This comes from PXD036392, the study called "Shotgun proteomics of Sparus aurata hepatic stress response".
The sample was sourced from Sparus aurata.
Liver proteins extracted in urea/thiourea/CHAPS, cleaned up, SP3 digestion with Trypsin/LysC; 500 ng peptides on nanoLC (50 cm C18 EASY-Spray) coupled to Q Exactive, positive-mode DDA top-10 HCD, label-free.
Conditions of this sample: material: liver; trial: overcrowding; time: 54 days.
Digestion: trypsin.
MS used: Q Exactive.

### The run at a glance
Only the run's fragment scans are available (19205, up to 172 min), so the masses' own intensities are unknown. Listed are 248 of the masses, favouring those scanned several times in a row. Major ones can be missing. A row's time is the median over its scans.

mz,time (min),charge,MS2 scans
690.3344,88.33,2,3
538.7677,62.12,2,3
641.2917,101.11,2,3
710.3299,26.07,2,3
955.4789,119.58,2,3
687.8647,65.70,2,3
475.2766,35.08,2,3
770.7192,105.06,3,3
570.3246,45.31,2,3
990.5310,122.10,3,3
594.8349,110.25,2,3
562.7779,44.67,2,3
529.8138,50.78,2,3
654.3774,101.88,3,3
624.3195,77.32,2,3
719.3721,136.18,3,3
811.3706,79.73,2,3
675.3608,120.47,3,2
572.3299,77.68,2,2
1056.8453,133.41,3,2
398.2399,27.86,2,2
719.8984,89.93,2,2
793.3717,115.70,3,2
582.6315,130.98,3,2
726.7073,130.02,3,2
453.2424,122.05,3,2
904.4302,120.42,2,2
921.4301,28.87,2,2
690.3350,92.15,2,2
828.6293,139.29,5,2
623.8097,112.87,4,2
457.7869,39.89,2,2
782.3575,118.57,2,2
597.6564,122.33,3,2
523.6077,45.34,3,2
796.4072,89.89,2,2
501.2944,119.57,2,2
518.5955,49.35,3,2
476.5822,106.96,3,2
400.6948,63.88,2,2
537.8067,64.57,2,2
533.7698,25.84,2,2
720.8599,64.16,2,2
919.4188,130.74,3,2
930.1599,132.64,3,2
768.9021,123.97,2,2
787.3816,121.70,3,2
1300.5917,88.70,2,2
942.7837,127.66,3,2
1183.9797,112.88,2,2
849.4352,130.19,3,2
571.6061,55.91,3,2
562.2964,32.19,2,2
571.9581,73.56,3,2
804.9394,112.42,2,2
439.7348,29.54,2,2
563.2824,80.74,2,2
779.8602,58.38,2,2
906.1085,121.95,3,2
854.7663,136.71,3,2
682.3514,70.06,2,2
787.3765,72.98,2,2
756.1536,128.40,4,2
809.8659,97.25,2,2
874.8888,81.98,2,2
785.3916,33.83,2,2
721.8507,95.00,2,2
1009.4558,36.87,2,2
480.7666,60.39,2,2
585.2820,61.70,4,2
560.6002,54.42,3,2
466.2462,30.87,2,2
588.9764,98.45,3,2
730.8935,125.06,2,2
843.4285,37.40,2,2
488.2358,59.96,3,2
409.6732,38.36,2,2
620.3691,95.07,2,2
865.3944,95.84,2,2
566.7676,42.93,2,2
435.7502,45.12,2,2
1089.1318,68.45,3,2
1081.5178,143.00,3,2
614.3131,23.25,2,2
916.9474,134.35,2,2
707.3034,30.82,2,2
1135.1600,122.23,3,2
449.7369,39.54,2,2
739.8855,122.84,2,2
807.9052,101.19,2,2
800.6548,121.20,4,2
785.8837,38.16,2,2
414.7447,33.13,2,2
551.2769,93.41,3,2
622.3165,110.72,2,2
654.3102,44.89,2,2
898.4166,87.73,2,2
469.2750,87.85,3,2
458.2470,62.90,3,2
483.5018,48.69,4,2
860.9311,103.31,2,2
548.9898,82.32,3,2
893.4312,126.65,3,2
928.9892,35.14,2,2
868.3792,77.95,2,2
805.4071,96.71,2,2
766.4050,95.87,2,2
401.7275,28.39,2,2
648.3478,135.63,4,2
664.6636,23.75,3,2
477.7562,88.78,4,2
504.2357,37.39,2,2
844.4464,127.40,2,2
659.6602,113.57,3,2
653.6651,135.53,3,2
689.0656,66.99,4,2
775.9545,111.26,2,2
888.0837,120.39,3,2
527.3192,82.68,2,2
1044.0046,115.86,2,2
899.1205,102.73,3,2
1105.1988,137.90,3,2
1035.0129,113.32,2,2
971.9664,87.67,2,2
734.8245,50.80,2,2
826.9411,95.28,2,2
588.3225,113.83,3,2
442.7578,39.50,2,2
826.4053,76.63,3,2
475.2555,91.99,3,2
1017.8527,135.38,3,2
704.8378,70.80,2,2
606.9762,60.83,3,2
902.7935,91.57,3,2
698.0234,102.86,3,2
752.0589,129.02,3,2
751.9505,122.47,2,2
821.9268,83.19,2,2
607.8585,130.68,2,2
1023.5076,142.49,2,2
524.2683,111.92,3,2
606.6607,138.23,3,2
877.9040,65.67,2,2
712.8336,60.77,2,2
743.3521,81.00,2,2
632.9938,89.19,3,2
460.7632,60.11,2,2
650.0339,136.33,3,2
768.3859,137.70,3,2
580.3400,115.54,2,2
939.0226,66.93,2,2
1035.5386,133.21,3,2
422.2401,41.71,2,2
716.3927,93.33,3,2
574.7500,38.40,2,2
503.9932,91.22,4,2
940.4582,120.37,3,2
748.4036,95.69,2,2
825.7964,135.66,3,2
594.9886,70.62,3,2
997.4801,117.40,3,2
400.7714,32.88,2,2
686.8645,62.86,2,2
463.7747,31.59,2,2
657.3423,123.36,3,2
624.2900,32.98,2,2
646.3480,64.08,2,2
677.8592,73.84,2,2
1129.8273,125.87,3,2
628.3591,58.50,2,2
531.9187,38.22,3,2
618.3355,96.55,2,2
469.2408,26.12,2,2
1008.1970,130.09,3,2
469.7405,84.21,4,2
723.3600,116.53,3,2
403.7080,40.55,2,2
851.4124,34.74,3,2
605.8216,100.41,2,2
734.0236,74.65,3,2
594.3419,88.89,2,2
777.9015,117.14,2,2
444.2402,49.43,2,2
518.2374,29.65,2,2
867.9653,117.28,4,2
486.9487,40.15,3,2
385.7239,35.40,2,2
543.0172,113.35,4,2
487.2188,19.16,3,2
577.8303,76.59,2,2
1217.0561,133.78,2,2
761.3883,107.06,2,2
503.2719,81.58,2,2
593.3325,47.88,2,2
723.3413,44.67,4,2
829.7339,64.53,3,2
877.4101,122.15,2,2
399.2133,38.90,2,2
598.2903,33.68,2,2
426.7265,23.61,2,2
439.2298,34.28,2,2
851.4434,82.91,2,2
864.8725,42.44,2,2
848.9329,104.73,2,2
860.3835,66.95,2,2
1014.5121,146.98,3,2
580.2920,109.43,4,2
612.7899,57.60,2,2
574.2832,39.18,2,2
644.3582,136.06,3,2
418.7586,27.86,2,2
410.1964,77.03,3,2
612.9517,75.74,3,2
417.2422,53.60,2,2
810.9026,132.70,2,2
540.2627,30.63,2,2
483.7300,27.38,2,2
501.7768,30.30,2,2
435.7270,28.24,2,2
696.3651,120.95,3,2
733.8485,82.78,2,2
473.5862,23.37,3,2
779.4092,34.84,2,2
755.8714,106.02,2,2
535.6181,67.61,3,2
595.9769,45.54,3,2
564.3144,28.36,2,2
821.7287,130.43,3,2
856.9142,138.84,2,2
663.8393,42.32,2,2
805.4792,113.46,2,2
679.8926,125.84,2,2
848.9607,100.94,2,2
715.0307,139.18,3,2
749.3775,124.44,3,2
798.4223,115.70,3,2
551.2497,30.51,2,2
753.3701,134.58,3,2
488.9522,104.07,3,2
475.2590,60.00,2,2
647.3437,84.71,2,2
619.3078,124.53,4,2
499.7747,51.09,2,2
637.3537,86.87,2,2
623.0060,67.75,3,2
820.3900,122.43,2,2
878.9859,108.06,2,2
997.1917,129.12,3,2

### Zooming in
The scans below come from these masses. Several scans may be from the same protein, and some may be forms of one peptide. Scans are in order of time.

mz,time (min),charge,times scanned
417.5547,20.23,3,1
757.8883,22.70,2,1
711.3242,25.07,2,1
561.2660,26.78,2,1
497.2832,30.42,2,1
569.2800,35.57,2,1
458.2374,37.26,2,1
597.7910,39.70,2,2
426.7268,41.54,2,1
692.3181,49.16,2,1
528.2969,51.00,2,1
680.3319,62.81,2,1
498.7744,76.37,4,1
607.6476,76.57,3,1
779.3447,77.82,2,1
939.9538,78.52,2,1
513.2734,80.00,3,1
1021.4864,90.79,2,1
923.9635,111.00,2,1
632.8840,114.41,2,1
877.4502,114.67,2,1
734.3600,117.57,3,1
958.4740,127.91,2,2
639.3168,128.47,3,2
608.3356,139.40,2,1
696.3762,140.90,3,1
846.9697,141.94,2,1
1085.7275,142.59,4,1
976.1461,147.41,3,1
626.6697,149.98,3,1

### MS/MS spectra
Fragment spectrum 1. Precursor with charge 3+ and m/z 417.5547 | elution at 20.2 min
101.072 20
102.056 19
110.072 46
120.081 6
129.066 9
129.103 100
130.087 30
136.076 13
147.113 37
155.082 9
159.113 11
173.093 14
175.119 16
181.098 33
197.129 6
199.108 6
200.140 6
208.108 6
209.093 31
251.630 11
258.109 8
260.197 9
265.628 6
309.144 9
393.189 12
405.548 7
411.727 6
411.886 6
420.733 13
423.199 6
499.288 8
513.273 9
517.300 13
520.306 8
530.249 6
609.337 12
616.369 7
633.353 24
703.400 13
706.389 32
Labelled peaks: 101.07 [a1], 102.06 [imm. E], 110.07 [imm. H], 129.10 [y1-H2O], 130.09 [y1-NH3], 147.11 [y1], 155.08 [PG internal], 208.11 [b2-H2O], 209.09 [b2-NH3], 258.11 [EQ internal], 260.20 [y2], 265.63 [b5-H2O²⁺], 309.14 [b6-H2O²⁺], 393.19 [b4-H2O], 411.73 [y7-H2O²⁺], 420.73 [y7²⁺], 423.20 [b8-H2O²⁺], 499.29 [y4-H2O], 513.27 [y9²⁺], 517.30 [y4], 530.25 [b5-H2O], 616.37 [y5], 703.40 [y6]
First choice: QPGQHSVEQLK (prob. 0.99)
Protein: Carnitine O-palmitoyltransferase 2, mitochondrial (CPT2, A0A671UYL3)

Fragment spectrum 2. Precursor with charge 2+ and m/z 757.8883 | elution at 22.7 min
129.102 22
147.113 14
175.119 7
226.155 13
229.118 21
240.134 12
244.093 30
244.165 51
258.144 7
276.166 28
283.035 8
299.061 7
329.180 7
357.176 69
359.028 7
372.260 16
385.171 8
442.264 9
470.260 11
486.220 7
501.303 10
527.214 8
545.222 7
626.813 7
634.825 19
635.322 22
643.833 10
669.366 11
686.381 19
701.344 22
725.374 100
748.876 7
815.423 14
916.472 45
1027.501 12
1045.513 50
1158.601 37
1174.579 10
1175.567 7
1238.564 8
Labelled peaks: 129.10 [y1-H2O], 147.11 [y1], 226.16 [y2-H2O], 229.12 [b2], 240.13 [EK-H2O internal], 244.09 [DQ internal], 244.17 [y2], 258.14 [EK internal], 329.18 [a3], 357.18 [b3], 372.26 [y3], 442.26 [a4], 470.26 [b4], 486.22 [DQLE internal], 501.30 [y4], 634.83 [y11-H2O²⁺], 635.32 [y11-NH3²⁺], 643.83 [y11²⁺], 686.38 [y6], 701.34 [y12²⁺], 748.88 [precursor-H2O²⁺], 815.42 [y7], 916.47 [y8], 1027.50 [y9-H2O], 1045.51 [y9], 1158.60 [y10]
First choice: IDQLETENAEKPK (prob. 0.99)
Protein: C1q domain-containing protein (A0A671U0U7)

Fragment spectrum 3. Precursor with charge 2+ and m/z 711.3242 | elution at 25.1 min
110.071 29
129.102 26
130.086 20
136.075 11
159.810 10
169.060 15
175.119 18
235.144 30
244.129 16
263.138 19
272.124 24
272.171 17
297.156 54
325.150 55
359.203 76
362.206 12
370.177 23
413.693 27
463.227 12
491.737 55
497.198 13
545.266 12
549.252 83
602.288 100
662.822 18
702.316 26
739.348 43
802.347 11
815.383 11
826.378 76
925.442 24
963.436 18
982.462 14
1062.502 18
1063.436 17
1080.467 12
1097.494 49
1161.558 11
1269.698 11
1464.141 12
Labelled peaks: no ion series assigned
First choice: unassigned

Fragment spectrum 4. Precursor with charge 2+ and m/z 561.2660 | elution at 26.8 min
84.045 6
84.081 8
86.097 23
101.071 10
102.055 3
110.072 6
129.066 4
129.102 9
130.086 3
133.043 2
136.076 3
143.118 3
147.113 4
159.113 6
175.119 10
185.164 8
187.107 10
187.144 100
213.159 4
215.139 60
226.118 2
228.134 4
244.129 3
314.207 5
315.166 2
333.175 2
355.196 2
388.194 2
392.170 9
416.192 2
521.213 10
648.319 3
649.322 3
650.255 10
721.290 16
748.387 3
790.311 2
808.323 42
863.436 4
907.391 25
Labelled peaks: 84.05 [imm. E-H2O], 86.10 [imm. L/I], 102.06 [imm. E], 133.04 [imm. C(cam)], 159.11 [VS-CO internal], 175.12 [y1], 185.16 [LV-CO internal], 187.11 [VS internal], 187.14 [a2], 213.16 [LV internal], 215.14 [b2], 314.21 [b3], 392.17 [y3], 521.21 [y4], 650.26 [y5], 721.29 [y6], 790.31 [y7-H2O], 808.32 [y7], 907.39 [y8]
First choice: TLVSAEEGC(+57.02)R (prob. 0.99)
Protein: Staphylococcal nuclease domain-containing protein (SND1, A0A671Z3A8)

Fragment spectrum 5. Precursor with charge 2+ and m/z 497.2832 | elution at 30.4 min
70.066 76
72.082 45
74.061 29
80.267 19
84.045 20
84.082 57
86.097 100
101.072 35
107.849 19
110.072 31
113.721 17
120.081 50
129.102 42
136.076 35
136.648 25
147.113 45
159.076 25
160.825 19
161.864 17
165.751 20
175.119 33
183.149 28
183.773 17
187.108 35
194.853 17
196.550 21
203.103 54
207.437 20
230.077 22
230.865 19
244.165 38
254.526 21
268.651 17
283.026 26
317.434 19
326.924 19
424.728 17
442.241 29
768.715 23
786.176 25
Labelled peaks: no ion series assigned
First choice: not identified

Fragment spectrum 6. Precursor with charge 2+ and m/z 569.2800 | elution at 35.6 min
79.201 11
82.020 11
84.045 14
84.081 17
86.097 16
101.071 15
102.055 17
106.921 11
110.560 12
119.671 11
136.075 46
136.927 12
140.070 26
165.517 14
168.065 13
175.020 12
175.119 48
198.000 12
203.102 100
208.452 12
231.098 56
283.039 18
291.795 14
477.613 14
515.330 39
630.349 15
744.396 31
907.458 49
Labelled peaks: 84.05 [imm. E-H2O], 86.10 [imm. L/I], 101.07 [imm. Q], 102.06 [imm. E], 136.08 [imm. Y], 175.12 [y1], 203.10 [a2], 231.10 [b2], 515.33 [y4], 630.35 [y5], 744.40 [y6], 907.46 [y7]
First choice: TEYNDQLVR (prob. 0.99)
Protein: Carnitine O-palmitoyltransferase 2, mitochondrial (CPT2, A0A671UYL3)

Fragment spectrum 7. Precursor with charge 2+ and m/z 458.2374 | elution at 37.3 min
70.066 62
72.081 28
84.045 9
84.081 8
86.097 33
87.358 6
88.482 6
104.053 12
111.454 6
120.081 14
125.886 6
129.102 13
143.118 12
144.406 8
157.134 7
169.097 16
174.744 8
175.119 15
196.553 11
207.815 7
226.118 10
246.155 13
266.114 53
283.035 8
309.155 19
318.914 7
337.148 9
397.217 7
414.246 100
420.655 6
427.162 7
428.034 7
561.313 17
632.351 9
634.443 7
Labelled peaks: 70.07 [imm. P], 84.05 [imm. E-H2O], 120.08 [imm. F], 169.10 [PA internal], 175.12 [y1], 226.12 [GPA internal], 246.16 [y2], 266.11 [b3-H2O], 337.15 [b4-H2O], 397.22 [y4-NH3], 414.25 [y4], 561.31 [y5], 632.35 [y6]
First choice: EGPAFPAAR (prob. 0.99)
Protein: 6-phosphogluconolactonase (PGLS, A0A671XR35)

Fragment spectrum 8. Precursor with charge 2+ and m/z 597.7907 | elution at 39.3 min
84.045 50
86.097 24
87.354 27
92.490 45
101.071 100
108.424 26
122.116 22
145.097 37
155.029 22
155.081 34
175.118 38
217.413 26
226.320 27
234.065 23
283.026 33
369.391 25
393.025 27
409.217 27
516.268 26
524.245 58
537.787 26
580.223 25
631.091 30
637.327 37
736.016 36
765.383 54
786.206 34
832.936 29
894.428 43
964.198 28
Labelled peaks: 84.05 [imm. E-H2O], 86.10 [imm. L/I], 101.07 [imm. Q], 145.10 [a2], 155.08 [b2-H2O], 175.12 [y1], 409.22 [y3], 524.25 [y4], 637.33 [y5], 765.38 [y6], 894.43 [y7]
First choice: ATQEQIDSFR (prob. 0.99)
Protein: Phosphoglycerate kinase (PGK2, A0A671UGW5)

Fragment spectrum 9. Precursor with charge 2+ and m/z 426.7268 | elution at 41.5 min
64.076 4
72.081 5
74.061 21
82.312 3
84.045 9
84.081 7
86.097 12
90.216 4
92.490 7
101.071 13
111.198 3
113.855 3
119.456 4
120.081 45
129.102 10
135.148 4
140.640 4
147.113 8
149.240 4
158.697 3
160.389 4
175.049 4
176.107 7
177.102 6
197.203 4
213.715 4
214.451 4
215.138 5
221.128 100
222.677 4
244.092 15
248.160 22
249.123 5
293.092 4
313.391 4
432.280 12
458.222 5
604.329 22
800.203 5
Labelled peaks: 74.06 [a1], 84.08 [imm. K-NH3], 86.10 [imm. L/I], 120.08 [imm. F], 129.10 [y1-H2O], 147.11 [y1], 215.14 [LT internal], 221.13 [a2], 244.09 [GDA internal], 248.16 [y2], 249.12 [b2], 432.28 [y4], 604.33 [y6]
First choice: TFGDALTK (prob. 0.90)
Protein: ATP synthase peripheral stalk subunit OSCP, mitochondrial (ATP5O, A0A0F6MX75)

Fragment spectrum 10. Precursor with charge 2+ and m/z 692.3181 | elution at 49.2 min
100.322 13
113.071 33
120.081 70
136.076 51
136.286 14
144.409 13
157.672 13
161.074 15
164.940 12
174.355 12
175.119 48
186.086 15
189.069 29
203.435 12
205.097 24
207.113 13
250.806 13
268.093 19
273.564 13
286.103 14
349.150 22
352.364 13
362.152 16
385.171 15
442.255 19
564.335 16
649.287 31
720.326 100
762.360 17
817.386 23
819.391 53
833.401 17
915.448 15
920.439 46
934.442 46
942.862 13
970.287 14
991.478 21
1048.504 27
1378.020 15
Labelled peaks: 120.08 [imm. F], 161.07 [a2], 175.12 [y1], 186.09 [AN internal], 189.07 [b2], 205.10 [FG internal], 649.29 [y6], 720.33 [y7], 819.39 [y8], 920.44 [y9], 991.48 [y10], 1048.50 [y11]
First choice: GMFGATVANSGSER (prob. 0.99)
Protein: Acyl-coenzyme A oxidase (ACOX3, A0A671WKM5)

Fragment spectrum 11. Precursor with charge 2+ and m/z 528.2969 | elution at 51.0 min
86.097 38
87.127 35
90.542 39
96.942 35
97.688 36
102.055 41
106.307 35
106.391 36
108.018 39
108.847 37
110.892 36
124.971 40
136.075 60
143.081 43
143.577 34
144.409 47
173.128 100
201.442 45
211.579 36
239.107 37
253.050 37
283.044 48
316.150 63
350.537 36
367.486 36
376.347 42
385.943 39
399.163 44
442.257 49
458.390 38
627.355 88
Labelled peaks: 86.10 [imm. L/I], 173.13 [a2], 316.15 [b3], 627.36 [y5]
First choice: TVDLPIQNR (prob. 0.90)
Protein: Heat shock protein 4a (HSPA4, A0A671TS23)

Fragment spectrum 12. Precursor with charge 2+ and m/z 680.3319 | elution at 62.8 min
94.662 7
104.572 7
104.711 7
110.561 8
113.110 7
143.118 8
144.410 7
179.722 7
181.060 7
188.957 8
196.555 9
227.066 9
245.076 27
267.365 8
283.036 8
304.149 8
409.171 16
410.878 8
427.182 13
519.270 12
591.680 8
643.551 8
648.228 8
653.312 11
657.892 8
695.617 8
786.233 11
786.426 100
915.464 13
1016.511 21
Labelled peaks: 227.07 [b2-H2O], 245.08 [b2], 427.18 [b4-H2O], 519.27 [y4], 786.43 [y7], 915.46 [y8], 1016.51 [y9]
First choice: EDVTEPAVC(+57.02)ALR (prob. 0.90)
Protein: Junction plakoglobin a (JUP, A0A671TTF4)

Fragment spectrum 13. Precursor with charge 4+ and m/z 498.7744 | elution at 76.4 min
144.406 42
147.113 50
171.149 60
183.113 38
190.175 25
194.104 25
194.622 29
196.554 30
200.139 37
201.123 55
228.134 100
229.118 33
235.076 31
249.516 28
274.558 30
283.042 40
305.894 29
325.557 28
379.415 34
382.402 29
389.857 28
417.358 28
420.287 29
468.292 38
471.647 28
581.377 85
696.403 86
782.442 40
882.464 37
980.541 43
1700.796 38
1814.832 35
Labelled peaks: 147.11 [y1], 200.14 [a2], 228.13 [b2], 468.29 [y4], 581.38 [y5], 696.40 [y6]
First choice: VQVVEVDKDGNIDLAHLK (prob. 0.90)
Protein: Glycine cleavage system P protein (GLDC, A0A671UM37)

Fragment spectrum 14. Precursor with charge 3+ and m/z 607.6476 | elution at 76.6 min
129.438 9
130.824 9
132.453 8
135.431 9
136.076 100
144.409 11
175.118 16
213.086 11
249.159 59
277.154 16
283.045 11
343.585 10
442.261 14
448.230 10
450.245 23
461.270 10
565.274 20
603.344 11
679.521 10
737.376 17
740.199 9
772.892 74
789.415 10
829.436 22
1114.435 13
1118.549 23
Labelled peaks: 136.08 [imm. Y], 175.12 [y1], 249.16 [a2], 277.15 [b2], 450.25 [y3], 565.27 [y4], 737.38 [y12²⁺], 772.89 [y13²⁺], 829.44 [y14²⁺], 1118.55 [y9]
First choice: YLAAQRPLLDDDQFR (prob. 0.99)
Protein: Carnitine O-palmitoyltransferase 2, mitochondrial (CPT2, A0A671UYL3)

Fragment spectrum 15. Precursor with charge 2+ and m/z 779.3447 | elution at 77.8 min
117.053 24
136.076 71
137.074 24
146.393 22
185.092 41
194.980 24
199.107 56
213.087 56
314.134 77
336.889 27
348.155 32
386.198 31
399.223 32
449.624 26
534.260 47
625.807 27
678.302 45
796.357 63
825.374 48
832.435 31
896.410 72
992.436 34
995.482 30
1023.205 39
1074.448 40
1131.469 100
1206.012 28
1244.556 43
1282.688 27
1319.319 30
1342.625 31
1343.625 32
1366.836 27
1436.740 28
Labelled peaks: 314.13 [b3], 832.44 [y7], 1244.56 [y10]
First choice: DTPHDC(+57.02)QSVEEIK (prob. 0.60); alternatively other (prob. 0.40)
Protein: Interferon-inducible GTPase 5-like (LOC115585833, A0A671U4T4), if the peptide is right
Probable co-eluting peptide: ITPSYVAFTSEGER/2 at m/z 778.88, with 399.22 [b4], 678.30 [y6], 825.37 [y7], 896.41 [y8], 995.48 [y9], 1342.63 [y12]

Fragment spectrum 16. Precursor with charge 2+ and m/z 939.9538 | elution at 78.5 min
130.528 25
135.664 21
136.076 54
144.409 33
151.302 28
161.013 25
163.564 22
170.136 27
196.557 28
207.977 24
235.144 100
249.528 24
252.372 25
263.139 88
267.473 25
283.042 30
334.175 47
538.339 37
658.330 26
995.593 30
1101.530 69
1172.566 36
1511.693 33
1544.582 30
Labelled peaks: 136.08 [imm. Y], 235.14 [a2], 263.14 [b2], 334.18 [b3], 658.33 [y6], 1101.53 [y11], 1172.57 [y12]
First choice: YVAAGSSAAGGESLFVANHA (prob. 0.90)
Protein: Fructose-bisphosphate aldolase (ALDOA, A0A671YH82)

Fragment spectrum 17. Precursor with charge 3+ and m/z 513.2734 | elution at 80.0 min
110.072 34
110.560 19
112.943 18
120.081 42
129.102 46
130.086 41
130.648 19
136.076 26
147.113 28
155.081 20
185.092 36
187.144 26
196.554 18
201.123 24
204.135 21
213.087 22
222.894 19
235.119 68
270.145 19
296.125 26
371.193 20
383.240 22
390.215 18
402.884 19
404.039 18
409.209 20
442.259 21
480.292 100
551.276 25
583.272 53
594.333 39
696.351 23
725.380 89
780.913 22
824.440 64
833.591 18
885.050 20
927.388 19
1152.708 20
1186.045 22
Labelled peaks: 110.07 [imm. H], 129.10 [y1-H2O], 130.09 [y1-NH3], 147.11 [y1], 185.09 [a2], 201.12 [LS internal], 213.09 [b2], 235.12 [PH internal], 296.13 [b3-H2O], 383.24 [y3], 409.21 [b4-H2O], 480.29 [y4], 583.27 [b6-H2O], 594.33 [y5], 696.35 [b13²⁺], 725.38 [y6], 824.44 [y7]
First choice: DPTLSSIVMNPHVK (prob. 0.99)
Protein: ATP synthase peripheral stalk subunit OSCP, mitochondrial (ATP5O, A0A0F6MX75)

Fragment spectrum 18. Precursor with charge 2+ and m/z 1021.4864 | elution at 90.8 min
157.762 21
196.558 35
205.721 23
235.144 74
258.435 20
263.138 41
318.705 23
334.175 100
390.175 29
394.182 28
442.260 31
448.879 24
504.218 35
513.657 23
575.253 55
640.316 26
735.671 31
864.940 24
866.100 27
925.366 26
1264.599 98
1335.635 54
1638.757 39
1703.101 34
Compared with scan 16, the neutral mass is about 163.07 Da heavier. The peaks in common include that scan's b2 and b3. Shifted by that mass: scan 16's y11 to 1264.60 (y12 here), y12 to 1335.64 (y13 here).
Labelled peaks: 235.14 [a2], 263.14 [b2], 334.18 [b3], 390.18 [y3], 394.18 [ANHA internal], 504.22 [y4], 575.25 [y5], 1264.60 [y12], 1335.64 [y13]
First choice: YVAAGSSAAGGESLFVANHAY (prob. 0.90)
Protein: Fructose-bisphosphate aldolase (ALDOA, A0A671YH82)

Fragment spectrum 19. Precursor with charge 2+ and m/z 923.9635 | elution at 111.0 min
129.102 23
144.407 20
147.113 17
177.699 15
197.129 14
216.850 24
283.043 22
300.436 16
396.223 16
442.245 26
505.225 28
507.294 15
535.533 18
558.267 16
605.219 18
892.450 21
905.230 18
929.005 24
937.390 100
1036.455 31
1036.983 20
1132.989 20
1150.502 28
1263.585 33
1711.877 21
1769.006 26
Labelled peaks: 129.10 [y1-H2O], 147.11 [y1], 505.23 [y5], 605.22 [PYGDGD internal], 937.39 [y9], 1036.46 [y10], 1150.50 [y11], 1263.59 [y12]
First choice: GLAQTLLNVPYGDGDGEK (prob. 0.90)
Protein: Kynurenine formamidase (AFMID, A0A671TJU1)

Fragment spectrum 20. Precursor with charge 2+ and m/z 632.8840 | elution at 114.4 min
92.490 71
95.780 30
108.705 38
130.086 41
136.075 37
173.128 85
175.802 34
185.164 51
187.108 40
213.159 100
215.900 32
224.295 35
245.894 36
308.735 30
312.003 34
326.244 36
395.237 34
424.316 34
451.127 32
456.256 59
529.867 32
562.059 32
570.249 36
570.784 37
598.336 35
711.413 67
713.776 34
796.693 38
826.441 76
Labelled peaks: 185.16 [a2], 213.16 [b2], 326.24 [b3], 456.26 [y4], 598.34 [y6], 711.41 [y7], 826.44 [y8]
First choice: VLLLDLAAPSPR (prob. 0.99)
Protein: Thioredoxin reductase 1, cytoplasmic (TXNRD1, A0A671WLF3)

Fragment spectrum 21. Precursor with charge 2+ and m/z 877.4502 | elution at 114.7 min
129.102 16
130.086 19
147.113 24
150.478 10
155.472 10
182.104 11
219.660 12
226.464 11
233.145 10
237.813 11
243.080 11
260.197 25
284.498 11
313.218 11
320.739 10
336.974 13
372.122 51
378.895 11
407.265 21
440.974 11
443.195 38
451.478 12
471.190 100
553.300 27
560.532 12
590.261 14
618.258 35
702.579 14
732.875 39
Labelled peaks: no ion series assigned
First choice: unassigned

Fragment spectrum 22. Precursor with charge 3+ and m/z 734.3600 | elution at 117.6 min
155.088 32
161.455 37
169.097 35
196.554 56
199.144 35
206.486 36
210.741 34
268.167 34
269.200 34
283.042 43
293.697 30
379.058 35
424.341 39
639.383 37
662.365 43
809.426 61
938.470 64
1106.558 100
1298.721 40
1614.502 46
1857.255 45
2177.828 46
Labelled peaks: 268.17 [PGL internal], 662.37 [y5], 809.43 [y6], 938.47 [y7], 1106.56 [y9]
First choice: AGGPGLEGAQAGEPAEFSIWTR (prob. 0.60); alternatively other (prob. 0.40)
Protein: Filamin B (FLNB, A0A671XU40), if the peptide is right

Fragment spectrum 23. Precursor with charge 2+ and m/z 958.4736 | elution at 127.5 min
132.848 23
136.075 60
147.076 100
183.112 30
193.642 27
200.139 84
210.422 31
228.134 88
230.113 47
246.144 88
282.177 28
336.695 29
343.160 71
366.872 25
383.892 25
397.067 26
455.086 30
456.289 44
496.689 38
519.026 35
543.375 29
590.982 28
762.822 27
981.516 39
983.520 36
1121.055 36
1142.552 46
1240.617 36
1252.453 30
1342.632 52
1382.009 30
Labelled peaks: 136.08 [imm. Y], 147.08 [y1], 200.14 [a2], 228.13 [b2], 230.11 [TQ internal], 246.14 [y2], 343.16 [b3], 1142.55 [b10], 1240.62 [y11], 1342.63 [b12]
First choice: NIDYVAESIHEAVTQVQ (prob. 0.90)
Protein: Aspartate aminotransferase (GOT1, A0A671W439)

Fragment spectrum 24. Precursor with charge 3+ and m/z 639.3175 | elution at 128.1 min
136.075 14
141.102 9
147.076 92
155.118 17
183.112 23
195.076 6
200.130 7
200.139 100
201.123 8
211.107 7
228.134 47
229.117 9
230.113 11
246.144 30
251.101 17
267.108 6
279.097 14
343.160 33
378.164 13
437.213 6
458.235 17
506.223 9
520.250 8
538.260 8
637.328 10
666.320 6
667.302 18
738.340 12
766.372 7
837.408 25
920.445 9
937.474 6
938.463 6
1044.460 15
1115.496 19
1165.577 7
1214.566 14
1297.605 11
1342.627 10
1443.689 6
Same neutral mass as scan 23, in a different charge state. Shared peaks include that scan's b2, b3, b12, y1 and y2.
Labelled peaks: 136.08 [imm. Y], 147.08 [y1], 183.11 [SI-H2O internal], 200.14 [a2], 201.12 [SI internal], 211.11 [b2-NH3], 228.13 [b2], 229.12 [y2-NH3], 230.11 [TQ internal], 246.14 [y2], 251.10 [DY-CO internal], 267.11 [HE internal], 279.10 [DY internal], 343.16 [b3], 378.16 [DYV internal], 437.21 [HEAV internal], 506.22 [b4], 1342.63 [b12]
First choice: NIDYVAESIHEAVTQVQ (prob. 0.90)
Protein: Aspartate aminotransferase (GOT1, A0A671W439)

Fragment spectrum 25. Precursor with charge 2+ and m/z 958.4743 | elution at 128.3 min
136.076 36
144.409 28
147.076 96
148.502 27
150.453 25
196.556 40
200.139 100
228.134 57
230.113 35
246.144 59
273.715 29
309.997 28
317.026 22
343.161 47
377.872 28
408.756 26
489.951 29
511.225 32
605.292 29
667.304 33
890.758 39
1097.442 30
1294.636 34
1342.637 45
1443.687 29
The same precursor as scan 23. The peaks in common include that scan's b2, b3, b12, y1 and y2.
Labelled peaks: 136.08 [imm. Y], 147.08 [y1], 200.14 [a2], 228.13 [b2], 230.11 [TQ internal], 246.14 [y2], 343.16 [b3], 605.29 [b5], 1294.64 [y12-NH3], 1342.64 [b12]
First choice: NIDYVAESIHEAVTQVQ (prob. 0.90)
Protein: Aspartate aminotransferase (GOT1, A0A671W439)

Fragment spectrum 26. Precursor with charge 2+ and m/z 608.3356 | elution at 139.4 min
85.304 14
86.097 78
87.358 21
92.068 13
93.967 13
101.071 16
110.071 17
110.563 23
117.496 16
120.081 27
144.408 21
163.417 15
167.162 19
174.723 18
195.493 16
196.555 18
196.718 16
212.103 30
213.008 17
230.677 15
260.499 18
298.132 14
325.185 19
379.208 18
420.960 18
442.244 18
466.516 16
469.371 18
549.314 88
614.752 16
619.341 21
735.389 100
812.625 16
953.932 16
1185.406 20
Labelled peaks: 86.10 [imm. L/I], 120.08 [imm. F], 325.19 [PNL internal], 379.21 [y3], 549.31 [y5], 735.39 [y6]
First choice: VGPNLWGLFGR (prob. 0.90)
Protein: Cytochrome c, somatic (CYCS, A0A2D1CH23)

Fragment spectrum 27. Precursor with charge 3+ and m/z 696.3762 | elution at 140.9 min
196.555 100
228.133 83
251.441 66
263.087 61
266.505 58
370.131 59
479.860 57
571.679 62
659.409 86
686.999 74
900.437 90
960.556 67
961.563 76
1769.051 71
Labelled peaks: 228.13 [b2], 659.41 [y7], 900.44 [b9], 960.56 [y10], 961.56 [y10 iso1]
First choice: QVQSTGEAVVQGLMGAAVTLK (prob. 0.60); alternatively other (prob. 0.40)
Protein: Ubiquinone biosynthesis protein (COQ9, A0A2D1CM49), if the peptide is right

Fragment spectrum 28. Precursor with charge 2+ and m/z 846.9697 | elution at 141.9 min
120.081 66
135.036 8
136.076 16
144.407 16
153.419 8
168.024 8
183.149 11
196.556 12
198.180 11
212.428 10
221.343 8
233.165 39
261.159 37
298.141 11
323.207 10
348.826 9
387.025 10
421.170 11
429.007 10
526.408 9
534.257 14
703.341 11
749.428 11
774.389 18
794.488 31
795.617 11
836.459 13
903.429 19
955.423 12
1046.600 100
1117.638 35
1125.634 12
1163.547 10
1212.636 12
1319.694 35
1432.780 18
Labelled peaks: 120.08 [imm. F], 136.08 [imm. Y], 233.17 [a2], 261.16 [b2], 749.43 [y6], 836.46 [y7], 1046.60 [y9], 1117.64 [y10], 1319.69 [y12], 1432.78 [y13]
First choice: FLLSDAPLSLQGYIR (prob. 0.90)
Protein: Acetylserotonin O-methyltransferase-like (ASMTL, A0A671Y722)

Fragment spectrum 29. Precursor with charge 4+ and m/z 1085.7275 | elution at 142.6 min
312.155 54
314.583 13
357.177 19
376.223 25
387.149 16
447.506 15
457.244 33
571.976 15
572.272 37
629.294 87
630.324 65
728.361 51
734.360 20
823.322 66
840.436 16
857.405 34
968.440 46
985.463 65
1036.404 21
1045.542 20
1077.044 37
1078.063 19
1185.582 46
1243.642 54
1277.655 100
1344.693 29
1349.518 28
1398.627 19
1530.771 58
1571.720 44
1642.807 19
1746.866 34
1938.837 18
Labelled peaks: 357.18 [VQE internal], 387.15 [GEEA internal], 457.24 [y3], 572.27 [y4], 629.29 [y5], 728.36 [y6], 823.32 [b7], 857.41 [y7], 968.44 [y8-NH3], 985.46 [y8], 1185.58 [y10], 1349.52 [b12], 1571.72 [y14]
First choice: DYGSRDEPDGEQDNSDNNTIFVQGLGEEATVQEVGDYFK picked at isotope +2 (prob. 0.75); alternatively other (prob. 0.25)
Protein: TAF15 RNA polymerase II, TATA box binding protein (TBP)-associated factor (taf15, A0A671WAD5), if the peptide is right

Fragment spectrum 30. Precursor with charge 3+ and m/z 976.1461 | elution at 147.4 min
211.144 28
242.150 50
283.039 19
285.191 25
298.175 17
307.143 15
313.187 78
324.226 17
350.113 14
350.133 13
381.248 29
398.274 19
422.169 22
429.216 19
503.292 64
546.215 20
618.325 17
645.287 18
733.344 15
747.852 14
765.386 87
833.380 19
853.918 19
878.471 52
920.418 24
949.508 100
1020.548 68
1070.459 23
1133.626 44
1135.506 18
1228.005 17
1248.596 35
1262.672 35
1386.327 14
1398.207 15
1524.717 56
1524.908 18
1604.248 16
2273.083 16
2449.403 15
Labelled peaks: 211.14 [PL internal], 242.15 [QI internal], 298.18 [b3], 350.13 [FDS internal], 429.22 [b4], 503.29 [y4], 618.33 [y5], 645.29 [b6], 765.39 [y6], 878.47 [y7], 920.42 [b8], 949.51 [y8], 1020.55 [y9], 1133.63 [y10], 1135.51 [b10], 1248.60 [b11], 1262.67 [y11]
First choice: SPLMSEFQSQISSNQELAAIFDSIQR (prob. 0.99)
Protein: Cullin-associated and neddylation-dissociated 1 (CAND1, A0A671W972)

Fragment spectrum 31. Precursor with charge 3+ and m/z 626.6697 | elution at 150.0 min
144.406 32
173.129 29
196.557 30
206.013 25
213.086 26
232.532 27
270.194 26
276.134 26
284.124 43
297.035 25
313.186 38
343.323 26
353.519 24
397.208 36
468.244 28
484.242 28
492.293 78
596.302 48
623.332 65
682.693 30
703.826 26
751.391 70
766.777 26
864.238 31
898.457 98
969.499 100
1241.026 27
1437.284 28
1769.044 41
Labelled peaks: 173.13 [a2], 213.09 [PD internal], 270.19 [y2-H2O], 276.13 [FQ internal], 284.12 [PDA internal], 313.19 [IAQ internal], 397.21 [PDAI internal], 468.24 [PDAIA internal], 484.24 [b5], 492.29 [y4], 596.30 [PDAIAQ internal], 623.33 [y5], 751.39 [y6], 898.46 [y7], 969.50 [y8]
First choice: LSPDAIAQLAFQMGFLR (prob. 0.90)
Protein: Carnitine O-palmitoyltransferase 2, mitochondrial (CPT2, A0A671UYL3)

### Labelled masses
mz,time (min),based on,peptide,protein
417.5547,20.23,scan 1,QPGQHSVEQLK,CPT2
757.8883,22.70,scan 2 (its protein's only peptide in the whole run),IDQLETENAEKPK,C1q domain-containing protein (A0A671U0U7) (rests on one peptide)
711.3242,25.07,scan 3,unknown,-
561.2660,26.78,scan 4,TLVSAEEGC(+57.02)R,SND1
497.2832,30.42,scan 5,unknown,-
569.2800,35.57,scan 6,TEYNDQLVR,CPT2
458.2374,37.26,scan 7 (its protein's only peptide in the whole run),EGPAFPAAR,PGLS (rests on one peptide)
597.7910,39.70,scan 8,ATQEQIDSFR,PGK2
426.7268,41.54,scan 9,TFGDALTK,ATP5O
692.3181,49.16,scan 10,GMFGATVANSGSER,ACOX3
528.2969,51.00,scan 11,TVDLPIQNR,HSPA4
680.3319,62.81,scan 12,EDVTEPAVC(+57.02)ALR,JUP
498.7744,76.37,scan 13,VQVVEVDKDGNIDLAHLK,GLDC
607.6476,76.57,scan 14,YLAAQRPLLDDDQFR,CPT2
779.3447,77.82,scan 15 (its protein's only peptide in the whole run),DTPHDC(+57.02)QSVEEIK (uncertain),"Interferon-inducible GTPase 5-like (A0A671U4T4), if the peptide is right (rests on one peptide)"
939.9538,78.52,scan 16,YVAAGSSAAGGESLFVANHA,ALDOA
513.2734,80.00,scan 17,DPTLSSIVMNPHVK,ATP5O
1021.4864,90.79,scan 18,YVAAGSSAAGGESLFVANHAY,ALDOA
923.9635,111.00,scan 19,GLAQTLLNVPYGDGDGEK,AFMID
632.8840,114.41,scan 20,VLLLDLAAPSPR,TXNRD1
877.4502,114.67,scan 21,unknown,-
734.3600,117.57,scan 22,AGGPGLEGAQAGEPAEFSIWTR (uncertain),"FLNB, if the peptide is right"
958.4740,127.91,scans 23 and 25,NIDYVAESIHEAVTQVQ,GOT1
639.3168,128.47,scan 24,NIDYVAESIHEAVTQVQ,GOT1
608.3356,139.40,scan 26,VGPNLWGLFGR,CYCS
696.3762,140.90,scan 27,QVQSTGEAVVQGLMGAAVTLK (uncertain),"COQ9, if the peptide is right"
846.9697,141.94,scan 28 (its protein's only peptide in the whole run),FLLSDAPLSLQGYIR,ASMTL (rests on one peptide)
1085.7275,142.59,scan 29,DYGSRDEPDGEQDNSDNNTIFVQGLGEEATVQEVGDYFK picked at isotope +2 (uncertain),"taf15, if the peptide is right"
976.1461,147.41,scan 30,SPLMSEFQSQISSNQELAAIFDSIQR,CAND1
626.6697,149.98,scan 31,LSPDAIAQLAFQMGFLR,CPT2

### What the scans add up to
- Scans 1, 6, 14 and 31: 4 peptides of Carnitine O-palmitoyltransferase 2, mitochondrial (CPT2, A0A671UYL3). These scans cover residues 74-88, 153-161, 471-487 and 529-539 of its 667 residues.
- Scans 9 and 17: 2 peptides of ATP synthase peripheral stalk subunit OSCP, mitochondrial (ATP5O, A0A0F6MX75). These scans cover residues 68-81 and 88-95 of its 209 residues.
- Scans 16 and 18: 2 peptides of Fructose-bisphosphate aldolase (ALDOA, A0A671YH82). These scans cover residues 343-363 of its 363 residues.